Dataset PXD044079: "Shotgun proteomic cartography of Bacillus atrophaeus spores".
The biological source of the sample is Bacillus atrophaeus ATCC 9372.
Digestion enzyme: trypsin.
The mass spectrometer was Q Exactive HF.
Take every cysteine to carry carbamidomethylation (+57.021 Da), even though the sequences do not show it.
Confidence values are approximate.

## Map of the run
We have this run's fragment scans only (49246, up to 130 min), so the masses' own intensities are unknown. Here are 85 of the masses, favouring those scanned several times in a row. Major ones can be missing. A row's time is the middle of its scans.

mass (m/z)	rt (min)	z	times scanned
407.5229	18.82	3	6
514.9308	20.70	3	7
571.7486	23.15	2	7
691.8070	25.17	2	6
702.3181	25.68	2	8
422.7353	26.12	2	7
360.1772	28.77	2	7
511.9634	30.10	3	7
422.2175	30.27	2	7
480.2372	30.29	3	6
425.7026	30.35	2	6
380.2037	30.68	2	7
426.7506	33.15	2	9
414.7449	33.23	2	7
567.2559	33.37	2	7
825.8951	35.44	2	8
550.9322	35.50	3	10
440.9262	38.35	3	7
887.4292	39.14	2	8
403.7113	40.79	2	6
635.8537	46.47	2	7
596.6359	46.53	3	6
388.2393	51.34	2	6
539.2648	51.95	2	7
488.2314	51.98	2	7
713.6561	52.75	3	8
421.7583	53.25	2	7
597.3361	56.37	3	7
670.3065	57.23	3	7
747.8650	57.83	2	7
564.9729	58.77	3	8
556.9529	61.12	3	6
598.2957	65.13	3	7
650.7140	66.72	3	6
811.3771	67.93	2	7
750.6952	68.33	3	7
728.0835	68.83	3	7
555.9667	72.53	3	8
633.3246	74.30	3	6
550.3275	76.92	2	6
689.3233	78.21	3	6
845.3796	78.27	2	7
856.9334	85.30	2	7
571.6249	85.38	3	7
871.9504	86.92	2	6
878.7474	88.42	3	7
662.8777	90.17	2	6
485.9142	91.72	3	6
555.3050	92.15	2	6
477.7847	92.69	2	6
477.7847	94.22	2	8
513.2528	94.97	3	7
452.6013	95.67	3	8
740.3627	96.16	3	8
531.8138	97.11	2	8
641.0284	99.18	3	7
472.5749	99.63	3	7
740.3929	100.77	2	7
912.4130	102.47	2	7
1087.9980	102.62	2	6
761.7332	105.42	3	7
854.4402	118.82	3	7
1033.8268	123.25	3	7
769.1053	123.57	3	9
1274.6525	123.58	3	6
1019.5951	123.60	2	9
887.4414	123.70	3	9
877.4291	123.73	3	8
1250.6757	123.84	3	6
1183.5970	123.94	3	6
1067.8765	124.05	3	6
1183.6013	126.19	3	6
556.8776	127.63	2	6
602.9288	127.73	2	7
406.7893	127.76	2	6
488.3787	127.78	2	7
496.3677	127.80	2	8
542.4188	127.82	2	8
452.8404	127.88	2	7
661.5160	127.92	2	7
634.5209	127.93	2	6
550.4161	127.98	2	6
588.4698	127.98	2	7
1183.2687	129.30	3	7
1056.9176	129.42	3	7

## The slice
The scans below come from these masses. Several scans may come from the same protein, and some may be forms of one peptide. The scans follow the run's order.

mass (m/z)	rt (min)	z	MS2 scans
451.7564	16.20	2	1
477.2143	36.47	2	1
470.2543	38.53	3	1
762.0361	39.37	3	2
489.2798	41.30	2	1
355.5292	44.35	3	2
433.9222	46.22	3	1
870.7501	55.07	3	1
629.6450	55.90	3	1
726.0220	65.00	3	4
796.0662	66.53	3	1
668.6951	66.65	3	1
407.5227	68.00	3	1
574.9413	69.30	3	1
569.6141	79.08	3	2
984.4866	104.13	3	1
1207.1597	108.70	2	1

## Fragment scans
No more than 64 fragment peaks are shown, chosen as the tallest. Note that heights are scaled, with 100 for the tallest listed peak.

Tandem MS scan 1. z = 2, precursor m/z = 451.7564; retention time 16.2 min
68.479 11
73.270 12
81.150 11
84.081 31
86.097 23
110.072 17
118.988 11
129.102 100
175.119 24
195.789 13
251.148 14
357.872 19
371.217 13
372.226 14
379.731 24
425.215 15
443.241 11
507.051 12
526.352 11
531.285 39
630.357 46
Top candidate: GSKVNLER
Confidence: confident, 99%
Source protein: Riboflavin synthase (BATR1942_09515, A0ABM5LYC9)
Annotated peaks:
68.479 11 ?
73.270 12 ?
81.150 11 ?
84.081 31 immonium K-NH3
86.097 23 immonium L/I
110.072 17 ?
118.988 11 ?
129.102 100 ?
175.119 24 y1
195.789 13 ?
251.148 14 ?
357.872 19 ?
371.217 13 y6-NH3++
372.226 14 b4
379.731 24 y6++
425.215 15 ?
443.241 11 prec-NH3++
507.051 12 ?
526.352 11 ?
531.285 39 y4
630.357 46 y5

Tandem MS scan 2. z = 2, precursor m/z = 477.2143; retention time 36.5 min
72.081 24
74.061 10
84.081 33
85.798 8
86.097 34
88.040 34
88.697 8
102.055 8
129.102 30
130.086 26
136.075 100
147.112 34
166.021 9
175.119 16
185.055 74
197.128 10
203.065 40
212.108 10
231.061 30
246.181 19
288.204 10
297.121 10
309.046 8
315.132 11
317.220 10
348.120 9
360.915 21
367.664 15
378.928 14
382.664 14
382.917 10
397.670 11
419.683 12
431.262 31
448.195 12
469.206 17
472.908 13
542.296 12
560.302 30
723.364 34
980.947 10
Top candidate: DDYENAVK
Confidence: confident, 99%
Source protein: YsdC (BATR1942_12190, A0ABN3ZCD1)
Annotated peaks:
72.081 24 immonium V
74.061 10 ?
84.081 33 immonium K-NH3
85.798 8 ?
86.097 34 ?
88.040 34 a1
88.697 8 ?
102.055 8 immonium E
129.102 30 y1-H2O
130.086 26 y1-NH3
136.075 100 immonium Y
147.112 34 y1
166.021 9 ?
175.119 16 ?
185.055 74 ?
197.128 10 ?
203.065 40 a2
212.108 10 ?
231.061 30 b2
246.181 19 y2
288.204 10 ?
297.121 10 int ENA-H2O
309.046 8 ?
315.132 11 int ENA
317.220 10 y3
348.120 9 ?
360.915 21 ?
367.664 15 ?
378.928 14 ?
382.664 14 ?
382.917 10 ?
397.670 11 ?
419.683 12 ?
431.262 31 y4
448.195 12 ?
469.206 17 ?
472.908 13 ?
542.296 12 y5-H2O
560.302 30 y5
723.364 34 y6
980.947 10 ?

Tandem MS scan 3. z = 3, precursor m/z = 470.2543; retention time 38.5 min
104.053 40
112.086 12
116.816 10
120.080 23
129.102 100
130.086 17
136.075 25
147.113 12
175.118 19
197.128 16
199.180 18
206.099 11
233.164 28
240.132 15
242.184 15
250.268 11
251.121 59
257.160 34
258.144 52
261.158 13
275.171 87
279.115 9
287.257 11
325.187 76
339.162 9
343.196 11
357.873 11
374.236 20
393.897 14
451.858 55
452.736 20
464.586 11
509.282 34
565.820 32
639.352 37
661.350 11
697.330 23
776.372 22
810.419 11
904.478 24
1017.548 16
Top candidate: MFILKDEKEQK
Confidence: confident, 99%
Source protein: Transcriptional antiterminator (BglG family) protein (BATR1942_04705, A0ABN3Z7U0)
Annotated peaks:
104.053 40 immonium M
112.086 12 ?
116.816 10 ?
120.080 23 immonium F
129.102 100 y1-H2O
130.086 17 y1-NH3
136.075 25 ?
147.113 12 y1
175.118 19 ?
197.128 16 ?
199.180 18 ?
206.099 11 ?
233.164 28 int FI-CO
240.132 15 ?
242.184 15 int LK
250.268 11 ?
251.121 59 a2
257.160 34 y2-H2O
258.144 52 y2-NH3
261.158 13 int FI
275.171 87 y2
279.115 9 b2
287.257 11 ?
325.187 76 ?
339.162 9 ?
343.196 11 ?
357.873 11 ?
374.236 20 ?
393.897 14 ?
451.858 55 ?
452.736 20 y7++
464.586 11 prec-NH3+++
509.282 34 y8++
565.820 32 y9++
639.352 37 y10++
661.350 11 y5
697.330 23 ?
776.372 22 y6
810.419 11 ?
904.478 24 y7
1017.548 16 y8

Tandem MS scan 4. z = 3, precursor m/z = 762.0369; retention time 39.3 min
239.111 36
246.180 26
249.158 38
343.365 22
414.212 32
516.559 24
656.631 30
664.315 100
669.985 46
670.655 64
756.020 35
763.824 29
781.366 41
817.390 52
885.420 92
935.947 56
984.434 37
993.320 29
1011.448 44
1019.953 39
Top candidate: YIHTHAAMLHRDDYENAVK
Confidence: probable, 90%
Source protein: YsdC (BATR1942_12190, A0ABN3ZCD1)
Annotated peaks:
239.111 36 int HT
246.180 26 y2
249.158 38 a2
343.365 22 ?
414.212 32 b3
516.559 24 ?
656.631 30 ?
664.315 100 ?
669.985 46 y17+++
670.655 64 ?
756.020 35 ?
763.824 29 ?
781.366 41 b13++
817.390 52 ?
885.420 92 y15++
935.947 56 y16++
984.434 37 b16++
993.320 29 ?
1011.448 44 b17-NH3++
1019.953 39 b17++

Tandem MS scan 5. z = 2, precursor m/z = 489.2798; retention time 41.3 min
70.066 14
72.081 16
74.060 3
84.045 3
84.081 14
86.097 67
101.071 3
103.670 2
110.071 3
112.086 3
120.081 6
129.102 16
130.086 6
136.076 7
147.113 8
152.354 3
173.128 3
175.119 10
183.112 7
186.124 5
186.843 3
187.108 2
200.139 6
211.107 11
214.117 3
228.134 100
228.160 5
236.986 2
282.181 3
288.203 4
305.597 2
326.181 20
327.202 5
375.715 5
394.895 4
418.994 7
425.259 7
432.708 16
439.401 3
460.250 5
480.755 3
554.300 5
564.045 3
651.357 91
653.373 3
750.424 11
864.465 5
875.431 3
Top candidate: LNVPEHIR
Confidence: confident, 99%
Source protein: Redox-sensing transcriptional repressor Rex (rex, A0ABM5LTB1)
Annotated peaks:
70.066 14 immonium P
72.081 16 immonium V
74.060 3 ?
84.045 3 immonium E-H2O
84.081 14 ?
86.097 67 immonium L/I
101.071 3 ?
103.670 2 ?
110.071 3 immonium H
112.086 3 immonium R-NH3
120.081 6 ?
129.102 16 ?
130.086 6 ?
136.076 7 ?
147.113 8 ?
152.354 3 ?
173.128 3 ?
175.119 10 y1
183.112 7 ?
186.124 5 int NV-CO
186.843 3 ?
187.108 2 ?
200.139 6 a2
211.107 11 b2-NH3
214.117 3 int NV
228.134 100 b2
228.160 5 ?
236.986 2 ?
282.181 3 ?
288.203 4 y2
305.597 2 ?
326.181 20 y5++
327.202 5 b3
375.715 5 y6++
394.895 4 ?
418.994 7 ?
425.259 7 y3
432.708 16 ?
439.401 3 ?
460.250 5 ?
480.755 3 ?
554.300 5 y4
564.045 3 ?
651.357 91 y5
653.373 3 ?
750.424 11 y6
864.465 5 y7
875.431 3 ?

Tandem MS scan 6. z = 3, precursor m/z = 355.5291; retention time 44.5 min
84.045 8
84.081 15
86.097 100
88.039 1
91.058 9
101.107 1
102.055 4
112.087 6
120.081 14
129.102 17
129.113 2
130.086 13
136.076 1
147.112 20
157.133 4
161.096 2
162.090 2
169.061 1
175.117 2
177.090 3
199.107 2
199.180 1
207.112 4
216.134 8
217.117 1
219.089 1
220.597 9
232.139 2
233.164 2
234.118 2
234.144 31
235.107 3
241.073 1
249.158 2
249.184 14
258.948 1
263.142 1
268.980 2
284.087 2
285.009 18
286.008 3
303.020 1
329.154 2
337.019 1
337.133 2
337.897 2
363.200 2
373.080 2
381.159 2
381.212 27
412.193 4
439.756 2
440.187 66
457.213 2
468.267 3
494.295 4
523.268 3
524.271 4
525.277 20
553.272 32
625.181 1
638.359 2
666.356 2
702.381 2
Top candidate: EGDRIIFSK
Confidence: confident, 99%
Source protein: Co-chaperonin GroES (groES, A0ABM5LTG4)
Annotated peaks:
84.045 8 immonium E-H2O
84.081 15 immonium K-NH3
86.097 100 immonium L/I
88.039 1 immonium D
91.058 9 ?
101.107 1 immonium K
102.055 4 a1
112.087 6 immonium R-NH3
120.081 14 immonium F
129.102 17 y1-H2O
129.113 2 immonium R
130.086 13 y1-NH3
136.076 1 ?
147.112 20 y1
157.133 4 ?
161.096 2 ?
162.090 2 ?
169.061 1 b2-H2O
175.117 2 ?
177.090 3 ?
199.107 2 ?
199.180 1 ?
207.112 4 int FS-CO
216.134 8 y2-H2O
217.117 1 y2-NH3
219.089 1 ?
220.597 9 b4-H2O++
232.139 2 ?
233.164 2 ?
234.118 2 ?
234.144 31 y2
235.107 3 int FS
241.073 1 ?
249.158 2 ?
249.184 14 ?
258.948 1 ?
263.142 1 ?
268.980 2 ?
284.087 2 b3-H2O
285.009 18 ?
286.008 3 ?
303.020 1 ?
329.154 2 int GDR
337.019 1 ?
337.133 2 ?
337.897 2 ?
363.200 2 y3-H2O
373.080 2 ?
381.159 2 ?
381.212 27 y3
412.193 4 ?
439.756 2 y7++
440.187 66 b4-H2O
457.213 2 ?
468.267 3 y8++
494.295 4 y4
523.268 3 ?
524.271 4 ?
525.277 20 ?
553.272 32 b5-H2O
625.181 1 ?
638.359 2 ?
666.356 2 b6-H2O
702.381 2 ?

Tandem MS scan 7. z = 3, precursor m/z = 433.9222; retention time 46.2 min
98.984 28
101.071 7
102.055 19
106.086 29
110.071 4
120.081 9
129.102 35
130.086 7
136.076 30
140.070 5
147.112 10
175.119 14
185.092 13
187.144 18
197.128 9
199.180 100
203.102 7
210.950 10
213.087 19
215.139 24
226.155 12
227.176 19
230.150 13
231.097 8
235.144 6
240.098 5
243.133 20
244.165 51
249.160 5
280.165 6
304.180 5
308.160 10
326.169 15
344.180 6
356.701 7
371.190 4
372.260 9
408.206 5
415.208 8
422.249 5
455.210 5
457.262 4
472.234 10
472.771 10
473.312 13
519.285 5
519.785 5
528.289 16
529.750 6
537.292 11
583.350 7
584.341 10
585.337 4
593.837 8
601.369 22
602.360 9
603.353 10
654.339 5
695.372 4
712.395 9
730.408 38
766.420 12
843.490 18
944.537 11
Top candidate: LIETLEQTKPK
Confidence: confident, 99%
Source protein: YkzE (BATR1942_04505, A0ABM5LVG6)
Annotated peaks:
98.984 28 ?
101.071 7 immonium Q
102.055 19 immonium E
106.086 29 ?
110.071 4 ?
120.081 9 ?
129.102 35 y1-H2O
130.086 7 y1-NH3
136.076 30 ?
140.070 5 ?
147.112 10 y1
175.119 14 ?
185.092 13 ?
187.144 18 int TL-CO
197.128 9 int TL-H2O
199.180 100 a2
203.102 7 int ET-CO
210.950 10 ?
213.087 19 int ET-H2O
215.139 24 int TL
226.155 12 y2-H2O
227.176 19 b2
230.150 13 int TK
231.097 8 int ET
235.144 6 ?
240.098 5 ?
243.133 20 int IE
244.165 51 y2
249.160 5 ?
280.165 6 ?
304.180 5 ?
308.160 10 ?
326.169 15 int IET-H2O
344.180 6 int IET
356.701 7 y6-H2O++
371.190 4 int LEQ
372.260 9 y3
408.206 5 ?
415.208 8 ?
422.249 5 y7++
455.210 5 ?
457.262 4 b4
472.234 10 ?
472.771 10 y8++
473.312 13 y4
519.285 5 ?
519.785 5 ?
528.289 16 y9-H2O++
529.750 6 ?
537.292 11 y9++
583.350 7 y5-H2O
584.341 10 y5-NH3
585.337 4 ?
593.837 8 y10++
601.369 22 y5
602.360 9 ?
603.353 10 ?
654.339 5 ?
695.372 4 ?
712.395 9 y6-H2O
730.408 38 y6
766.420 12 ?
843.490 18 y7
944.537 11 y8

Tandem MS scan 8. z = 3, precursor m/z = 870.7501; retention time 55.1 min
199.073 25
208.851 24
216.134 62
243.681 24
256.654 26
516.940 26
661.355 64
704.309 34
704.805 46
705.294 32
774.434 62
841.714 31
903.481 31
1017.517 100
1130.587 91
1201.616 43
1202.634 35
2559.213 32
Top candidate: no confident match

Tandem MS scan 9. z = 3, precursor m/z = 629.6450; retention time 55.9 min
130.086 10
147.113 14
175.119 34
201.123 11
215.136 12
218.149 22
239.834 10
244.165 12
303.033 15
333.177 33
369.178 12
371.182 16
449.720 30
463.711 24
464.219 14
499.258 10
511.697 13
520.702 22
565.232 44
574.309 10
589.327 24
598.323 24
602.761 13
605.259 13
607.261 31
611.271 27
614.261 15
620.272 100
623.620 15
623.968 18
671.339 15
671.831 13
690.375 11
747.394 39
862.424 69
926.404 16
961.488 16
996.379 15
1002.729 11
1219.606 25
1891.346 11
Top candidate: FGGHFVSGHVDGTAEITR
Confidence: probable, 90%
Source protein: Riboflavin synthase (BATR1942_09515, A0ABM5LYC9)
Annotated peaks:
130.086 10 ?
147.113 14 ?
175.119 34 y1
201.123 11 ?
215.136 12 ?
218.149 22 ?
239.834 10 ?
244.165 12 ?
303.033 15 ?
333.177 33 ?
369.178 12 ?
371.182 16 ?
449.720 30 ?
463.711 24 b9++
464.219 14 ?
499.258 10 ?
511.697 13 ?
520.702 22 ?
565.232 44 ?
574.309 10 ?
589.327 24 y5
598.323 24 ?
602.761 13 ?
605.259 13 ?
607.261 31 ?
611.271 27 ?
614.261 15 ?
620.272 100 ?
623.620 15 ?
623.968 18 prec-NH3+++
671.339 15 y13++
671.831 13 ?
690.375 11 y6
747.394 39 y7
862.424 69 y8
926.404 16 ?
961.488 16 y9
996.379 15 ?
1002.729 11 ?
1219.606 25 ?
1891.346 11 ?

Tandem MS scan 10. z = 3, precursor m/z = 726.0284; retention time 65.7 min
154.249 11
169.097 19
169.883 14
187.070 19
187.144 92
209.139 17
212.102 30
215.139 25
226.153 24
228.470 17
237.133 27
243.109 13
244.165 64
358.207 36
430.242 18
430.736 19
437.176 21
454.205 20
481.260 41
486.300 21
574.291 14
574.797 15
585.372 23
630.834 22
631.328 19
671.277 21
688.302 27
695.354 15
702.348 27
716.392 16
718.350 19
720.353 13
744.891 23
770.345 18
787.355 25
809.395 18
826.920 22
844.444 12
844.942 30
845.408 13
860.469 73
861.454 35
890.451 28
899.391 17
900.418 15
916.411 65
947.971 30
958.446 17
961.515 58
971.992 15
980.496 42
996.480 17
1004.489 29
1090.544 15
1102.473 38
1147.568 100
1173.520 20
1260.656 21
Top candidate: APNNGAYVEIGETGSMVKNPK
Confidence: confident, 99%
Source protein: YjzC family protein (BATR1942_03260, A0ABM5LUS6)
Annotated peaks:
154.249 11 ?
169.097 19 b2
169.883 14 ?
187.070 19 int GE
187.144 92 ?
209.139 17 ?
212.102 30 int PN
215.139 25 ?
226.153 24 y2-H2O
228.470 17 ?
237.133 27 ?
243.109 13 int NGA
244.165 64 y2
358.207 36 y3
430.242 18 ?
430.736 19 y8++
437.176 21 b5-NH3
454.205 20 b5
481.260 41 y9++
486.300 21 y4
574.291 14 y11++
574.797 15 y11++ M+1
585.372 23 y5
630.834 22 y12++
631.328 19 ?
671.277 21 b7-NH3
688.302 27 b7
695.354 15 y13++
702.348 27 y20+++
716.392 16 ?
718.350 19 ?
720.353 13 prec-NH3+++
744.891 23 y14++
770.345 18 b8-NH3
787.355 25 ?
809.395 18 ?
826.920 22 ?
844.444 12 ?
844.942 30 ?
845.408 13 ?
860.469 73 y8
861.454 35 ?
890.451 28 y17++
899.391 17 b9-NH3
900.418 15 ?
916.411 65 b9
947.971 30 ?
958.446 17 b19-NH3++
961.515 58 y9
971.992 15 ?
980.496 42 ?
996.480 17 ?
1004.489 29 y19++
1090.544 15 y10
1102.473 38 ?
1147.568 100 y11
1173.520 20 ?
1260.656 21 y12

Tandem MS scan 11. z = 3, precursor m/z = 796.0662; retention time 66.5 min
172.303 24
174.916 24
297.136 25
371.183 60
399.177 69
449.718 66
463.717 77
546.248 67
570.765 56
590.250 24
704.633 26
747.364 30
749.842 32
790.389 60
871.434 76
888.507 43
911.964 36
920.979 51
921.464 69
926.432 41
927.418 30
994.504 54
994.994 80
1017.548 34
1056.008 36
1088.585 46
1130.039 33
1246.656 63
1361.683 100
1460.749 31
Compared with scan 9, the neutral mass is about 499.26 Da heavier. Shared peaks include scan 9's b9++. Shifted by that mass, divided by the ion's charge: scan 9's y5 to 1088.585 (y9 here), y7 to 1246.656 (y11 here), y8 to 1361.683 (y12 here), y9 to 1460.749 (y13 here), y13++ to 920.979 (y17++ here).
Top candidate: FGGHFVSGHVDGTAEITRIEEK
Confidence: probable, 90%
Source protein: Riboflavin synthase (BATR1942_09515, A0ABM5LYC9)
Annotated peaks:
172.303 24 ?
174.916 24 ?
297.136 25 ?
371.183 60 a4
399.177 69 b4
449.718 66 ?
463.717 77 b9++
546.248 67 b5
570.765 56 b11++
590.250 24 ?
704.633 26 ?
747.364 30 ?
749.842 32 b15++
790.389 60 prec-NH3+++
871.434 76 y16++
888.507 43 y7
911.964 36 y17-H2O++
920.979 51 y17++
921.464 69 ?
926.432 41 b9
927.418 30 ?
994.504 54 y18++
994.994 80 ?
1017.548 34 y8
1056.008 36 b20++
1088.585 46 y9
1130.039 33 ?
1246.656 63 y11
1361.683 100 y12
1460.749 31 y13

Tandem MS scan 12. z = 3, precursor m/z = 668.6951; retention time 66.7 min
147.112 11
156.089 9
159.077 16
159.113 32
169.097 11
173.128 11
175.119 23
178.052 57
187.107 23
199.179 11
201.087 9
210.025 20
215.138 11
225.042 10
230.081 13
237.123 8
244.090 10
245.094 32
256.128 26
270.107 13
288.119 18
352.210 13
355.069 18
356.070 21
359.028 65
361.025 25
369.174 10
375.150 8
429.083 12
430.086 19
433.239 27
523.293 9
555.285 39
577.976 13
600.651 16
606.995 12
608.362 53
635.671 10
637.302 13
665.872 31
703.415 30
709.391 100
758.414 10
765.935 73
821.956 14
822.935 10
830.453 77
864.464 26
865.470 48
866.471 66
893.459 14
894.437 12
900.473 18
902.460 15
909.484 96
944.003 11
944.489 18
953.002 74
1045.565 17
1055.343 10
Top candidate: VSSAELSDAVKVDSATIRR
Confidence: confident, 99%
Source protein: Redox-sensing transcriptional repressor Rex (rex, A0ABM5LTB1)
Annotated peaks:
147.112 11 ?
156.089 9 ?
159.077 16 int SA
159.113 32 a2
169.097 11 b2-H2O
173.128 11 ?
175.119 23 y1
178.052 57 ?
187.107 23 b2
199.179 11 ?
201.087 9 int AE
210.025 20 ?
215.138 11 int TI
225.042 10 ?
230.081 13 ?
237.123 8 ?
244.090 10 ?
245.094 32 ?
256.128 26 b3-H2O
270.107 13 int SAE-H2O
288.119 18 int SAE
352.210 13 y6++
355.069 18 ?
356.070 21 ?
359.028 65 ?
361.025 25 ?
369.174 10 ?
375.150 8 int SSAE
429.083 12 ?
430.086 19 ?
433.239 27 ?
523.293 9 ?
555.285 39 ?
577.976 13 ?
600.651 16 ?
606.995 12 ?
608.362 53 y11++
635.671 10 y18+++
637.302 13 ?
665.872 31 y12++
703.415 30 y6
709.391 100 y13++
758.414 10 ?
765.935 73 y14++
821.956 14 ?
822.935 10 ?
830.453 77 y15++
864.464 26 ?
865.470 48 ?
866.471 66 ?
893.459 14 ?
894.437 12 ?
900.473 18 y8-NH3
902.460 15 ?
909.484 96 y17++
944.003 11 y18-H2O++
944.489 18 y18-NH3++
953.002 74 y18++
1045.565 17 ?
1055.343 10 ?

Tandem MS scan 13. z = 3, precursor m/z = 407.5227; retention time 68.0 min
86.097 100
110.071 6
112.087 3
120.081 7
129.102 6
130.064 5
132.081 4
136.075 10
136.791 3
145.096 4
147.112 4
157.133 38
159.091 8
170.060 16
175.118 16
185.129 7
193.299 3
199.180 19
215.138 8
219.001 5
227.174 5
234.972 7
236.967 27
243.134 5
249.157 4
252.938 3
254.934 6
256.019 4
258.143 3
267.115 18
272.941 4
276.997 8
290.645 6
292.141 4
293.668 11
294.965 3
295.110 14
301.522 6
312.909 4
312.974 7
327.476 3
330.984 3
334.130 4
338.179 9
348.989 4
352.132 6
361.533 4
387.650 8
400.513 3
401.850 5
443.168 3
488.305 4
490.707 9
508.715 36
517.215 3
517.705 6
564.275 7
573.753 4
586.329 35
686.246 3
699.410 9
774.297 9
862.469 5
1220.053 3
Top candidate: no confident match

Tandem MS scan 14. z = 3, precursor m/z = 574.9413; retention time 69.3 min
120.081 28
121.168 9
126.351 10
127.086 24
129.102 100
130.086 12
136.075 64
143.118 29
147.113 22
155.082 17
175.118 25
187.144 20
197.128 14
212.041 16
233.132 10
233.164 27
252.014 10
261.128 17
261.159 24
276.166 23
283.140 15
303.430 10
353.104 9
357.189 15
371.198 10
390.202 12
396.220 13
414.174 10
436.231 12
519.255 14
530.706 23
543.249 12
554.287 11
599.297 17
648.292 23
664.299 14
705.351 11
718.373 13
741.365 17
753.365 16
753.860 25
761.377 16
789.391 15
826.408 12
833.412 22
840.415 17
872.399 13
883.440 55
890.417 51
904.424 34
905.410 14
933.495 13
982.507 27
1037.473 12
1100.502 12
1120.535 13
Top candidate: GPQIM(ox)LYDASM(ox)ISHK
Confidence: probable, 90%
Source protein: YsdC (BATR1942_12190, A0ABN3ZCD1)
Annotated peaks:
120.081 28 ?
121.168 9 ?
126.351 10 ?
127.086 24 a2
129.102 100 y1-H2O
130.086 12 y1-NH3
136.075 64 immonium Y
143.118 29 ?
147.113 22 y1
155.082 17 b2
175.118 25 ?
187.144 20 ?
197.128 14 ?
212.041 16 ?
233.132 10 ?
233.164 27 ?
252.014 10 ?
261.128 17 ?
261.159 24 ?
276.166 23 ?
283.140 15 b3
303.430 10 ?
353.104 9 ?
357.189 15 ?
371.198 10 y3
390.202 12 ?
396.220 13 b4
414.174 10 ?
436.231 12 ?
519.255 14 ?
530.706 23 ?
543.249 12 b5
554.287 11 ?
599.297 17 ?
648.292 23 ?
664.299 14 y11++
705.351 11 ?
718.373 13 ?
741.365 17 ?
753.365 16 ?
753.860 25 ?
761.377 16 ?
789.391 15 y7
826.408 12 ?
833.412 22 y14++
840.415 17 y8-CH4SO
872.399 13 ?
883.440 55 ?
890.417 51 ?
904.424 34 y8
905.410 14 ?
933.495 13 ?
982.507 27 ?
1037.473 12 ?
1100.502 12 ?
1120.535 13 ?
Likely co-fragmented peptide: AKQEFHVGNLYFNR (3+), giving 175.118 -> y1, 436.231 -> y3, 599.297 -> y4, 741.365 -> b6, 883.440 -> y7, 982.507 -> y8

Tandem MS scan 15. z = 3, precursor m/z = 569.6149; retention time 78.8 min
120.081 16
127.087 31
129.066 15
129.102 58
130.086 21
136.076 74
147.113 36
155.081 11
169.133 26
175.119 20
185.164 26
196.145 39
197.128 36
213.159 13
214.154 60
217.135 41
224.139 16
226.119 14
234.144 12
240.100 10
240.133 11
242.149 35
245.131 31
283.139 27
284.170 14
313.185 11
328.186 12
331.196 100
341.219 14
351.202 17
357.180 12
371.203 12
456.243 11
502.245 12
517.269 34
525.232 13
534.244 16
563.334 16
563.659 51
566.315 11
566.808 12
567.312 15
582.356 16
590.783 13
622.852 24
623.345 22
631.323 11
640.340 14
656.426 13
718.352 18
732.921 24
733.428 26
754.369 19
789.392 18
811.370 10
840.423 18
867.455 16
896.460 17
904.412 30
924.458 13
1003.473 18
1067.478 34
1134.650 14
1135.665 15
Against scan 14, the neutral mass is about 15.98 Da lighter. Recurring here: that scan's b2, b3, y1, y3, y7 and y8.
Top candidate: GPQIMLYDASM(ox)ISHK
Confidence: confident, 99%
Source protein: YsdC (BATR1942_12190, A0ABN3ZCD1)
Annotated peaks:
120.081 16 ?
127.087 31 a2
129.066 15 ?
129.102 58 y1-H2O
130.086 21 y1-NH3
136.076 74 immonium Y
147.113 36 y1
155.081 11 b2
169.133 26 ?
175.119 20 ?
185.164 26 ?
196.145 39 ?
197.128 36 ?
213.159 13 ?
214.154 60 ?
217.135 41 ?
224.139 16 ?
226.119 14 ?
234.144 12 ?
240.100 10 ?
240.133 11 ?
242.149 35 ?
245.131 31 ?
283.139 27 b3
284.170 14 y2
313.185 11 ?
328.186 12 ?
331.196 100 ?
341.219 14 ?
351.202 17 ?
357.180 12 ?
371.203 12 y3
456.243 11 ?
502.245 12 y9-CH4SO++
517.269 34 ?
525.232 13 y9-H2O++
534.244 16 y9++
563.334 16 ?
563.659 51 ?
566.315 11 ?
566.808 12 ?
567.312 15 ?
582.356 16 ?
590.783 13 y10++
622.852 24 ?
623.345 22 ?
631.323 11 y5
640.340 14 b6
656.426 13 ?
718.352 18 y6
732.921 24 ?
733.428 26 ?
754.369 19 ?
789.392 18 y7
811.370 10 ?
840.423 18 y8-CH4SO
867.455 16 ?
896.460 17 ?
904.412 30 y8
924.458 13 ?
1003.473 18 ?
1067.478 34 y9
1134.650 14 ?
1135.665 15 ?

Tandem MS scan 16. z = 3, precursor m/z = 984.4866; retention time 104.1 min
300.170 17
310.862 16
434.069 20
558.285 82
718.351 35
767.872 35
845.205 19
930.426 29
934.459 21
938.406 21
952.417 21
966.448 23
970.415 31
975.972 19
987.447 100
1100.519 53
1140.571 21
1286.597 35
Top candidate: AISYATGVSKDQMTVLWLGNNGSPQDAK
Confidence: possible, 60%
Source protein: DUF1510 domain-containing protein (BATR1942_11365, A0ABM5LZ83), if the peptide is right
Annotated peaks:
300.170 17 int LW
310.862 16 ?
434.069 20 ?
558.285 82 y5
718.351 35 b14-H2O++
767.872 35 b15-H2O++
845.205 19 ?
930.426 29 y9
934.459 21 ?
938.406 21 ?
952.417 21 ?
966.448 23 ?
970.415 31 y10-NH3
975.972 19 ?
987.447 100 y10
1100.519 53 y11
1140.571 21 ?
1286.597 35 y12

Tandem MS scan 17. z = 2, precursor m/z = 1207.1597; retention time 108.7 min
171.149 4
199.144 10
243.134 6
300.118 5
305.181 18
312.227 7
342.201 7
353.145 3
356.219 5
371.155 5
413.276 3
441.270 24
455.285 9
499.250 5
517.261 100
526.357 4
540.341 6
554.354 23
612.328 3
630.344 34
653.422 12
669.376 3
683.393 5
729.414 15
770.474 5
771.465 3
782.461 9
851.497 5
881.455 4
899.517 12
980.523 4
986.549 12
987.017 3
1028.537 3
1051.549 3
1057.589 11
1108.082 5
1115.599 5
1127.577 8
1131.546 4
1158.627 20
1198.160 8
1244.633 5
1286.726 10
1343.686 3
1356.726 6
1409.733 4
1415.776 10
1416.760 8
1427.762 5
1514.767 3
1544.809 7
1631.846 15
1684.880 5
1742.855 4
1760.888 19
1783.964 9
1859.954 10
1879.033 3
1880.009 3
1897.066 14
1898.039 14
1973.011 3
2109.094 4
Top candidate: VVIELVESEEKTASGIVLPDSAK
Confidence: confident, 99%
Source protein: Co-chaperonin GroES (groES, A0ABM5LTG4)
Annotated peaks:
171.149 4 a2
199.144 10 b2
243.134 6 int IE
300.118 5 int PDS
305.181 18 y3
312.227 7 b3
342.201 7 int VIE
353.145 3 ?
356.219 5 int IEL
371.155 5 int PDSA
413.276 3 a4
441.270 24 b4
455.285 9 int VIEL
499.250 5 y5-H2O
517.261 100 y5
526.357 4 a5
540.341 6 ?
554.354 23 b5
612.328 3 y6-H2O
630.344 34 y6
653.422 12 b6
669.376 3 ?
683.393 5 ?
729.414 15 y7
770.474 5 ?
771.465 3 ?
782.461 9 b7
851.497 5 b8-H2O
881.455 4 ?
899.517 12 y9
980.523 4 b9-H2O
986.549 12 y10
987.017 3 y19++
1028.537 3 ?
1051.549 3 y20++
1057.589 11 y11
1108.082 5 y21++
1115.599 5 ?
1127.577 8 b10
1131.546 4 ?
1158.627 20 y12
1198.160 8 prec-H2O++
1244.633 5 ?
1286.726 10 y13
1343.686 3 ?
1356.726 6 b12
1409.733 4 b13-H2O
1415.776 10 y14
1416.760 8 ?
1427.762 5 b13
1514.767 3 ?
1544.809 7 y15
1631.846 15 y16
1684.880 5 b16
1742.855 4 y17-H2O
1760.888 19 y17
1783.964 9 b17
1859.954 10 y18
1879.033 3 b18-H2O
1880.009 3 b18-NH3
1897.066 14 b18
1898.039 14 ?
1973.011 3 y19
2109.094 4 ?

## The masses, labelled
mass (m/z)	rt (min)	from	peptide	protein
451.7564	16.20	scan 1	GSKVNLER	Riboflavin synthase (A0ABM5LYC9)
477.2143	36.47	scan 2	DDYENAVK	YsdC (A0ABN3ZCD1)
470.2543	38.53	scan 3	MFILKDEKEQK	Transcriptional antiterminator (BglG family) protein (A0ABN3Z7U0)
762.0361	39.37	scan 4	YIHTHAAMLHRDDYENAVK	YsdC (A0ABN3ZCD1)
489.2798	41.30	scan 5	LNVPEHIR	rex
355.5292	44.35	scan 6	EGDRIIFSK	groES
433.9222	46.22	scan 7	LIETLEQTKPK	YkzE (A0ABM5LVG6)
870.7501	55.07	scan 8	unlabelled	-
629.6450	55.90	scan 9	FGGHFVSGHVDGTAEITR	Riboflavin synthase (A0ABM5LYC9)
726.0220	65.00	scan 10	APNNGAYVEIGETGSMVKNPK	YjzC family protein (A0ABM5LUS6)
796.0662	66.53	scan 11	FGGHFVSGHVDGTAEITRIEEK	Riboflavin synthase (A0ABM5LYC9)
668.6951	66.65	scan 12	VSSAELSDAVKVDSATIRR	rex
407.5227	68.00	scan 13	unlabelled	-
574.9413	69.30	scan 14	GPQIM(ox)LYDASM(ox)ISHK	YsdC (A0ABN3ZCD1)
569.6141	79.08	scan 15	GPQIMLYDASM(ox)ISHK	YsdC (A0ABN3ZCD1)
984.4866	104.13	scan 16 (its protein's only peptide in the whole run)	AISYATGVSKDQMTVLWLGNNGSPQDAK (uncertain)	DUF1510 domain-containing protein (A0ABM5LZ83), if the peptide is right (rests on one peptide)
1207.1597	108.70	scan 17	VVIELVESEEKTASGIVLPDSAK	groES

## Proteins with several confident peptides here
- Scans 1, 9 and 11: 3 peptides of Riboflavin synthase (BATR1942_09515, A0ABM5LYC9). These scans cover residues 78-85 and 93-114 of its 215 residues.
- Scans 2, 4, 14 and 15: 3 peptides of YsdC (BATR1942_12190, A0ABN3ZCD1). These scans cover residues 259-273 and 323-341 of its 361 residues.
- Scans 5 and 12: 2 peptides of Redox-sensing transcriptional repressor Rex (rex, A0ABM5LTB1). These scans cover residues 34-52 and 181-188 of its 215 residues.
- Scans 6 and 17: 2 peptides of Co-chaperonin GroES (groES, A0ABM5LTG4). These scans cover residues 9-31 and 60-68 of its 94 residues.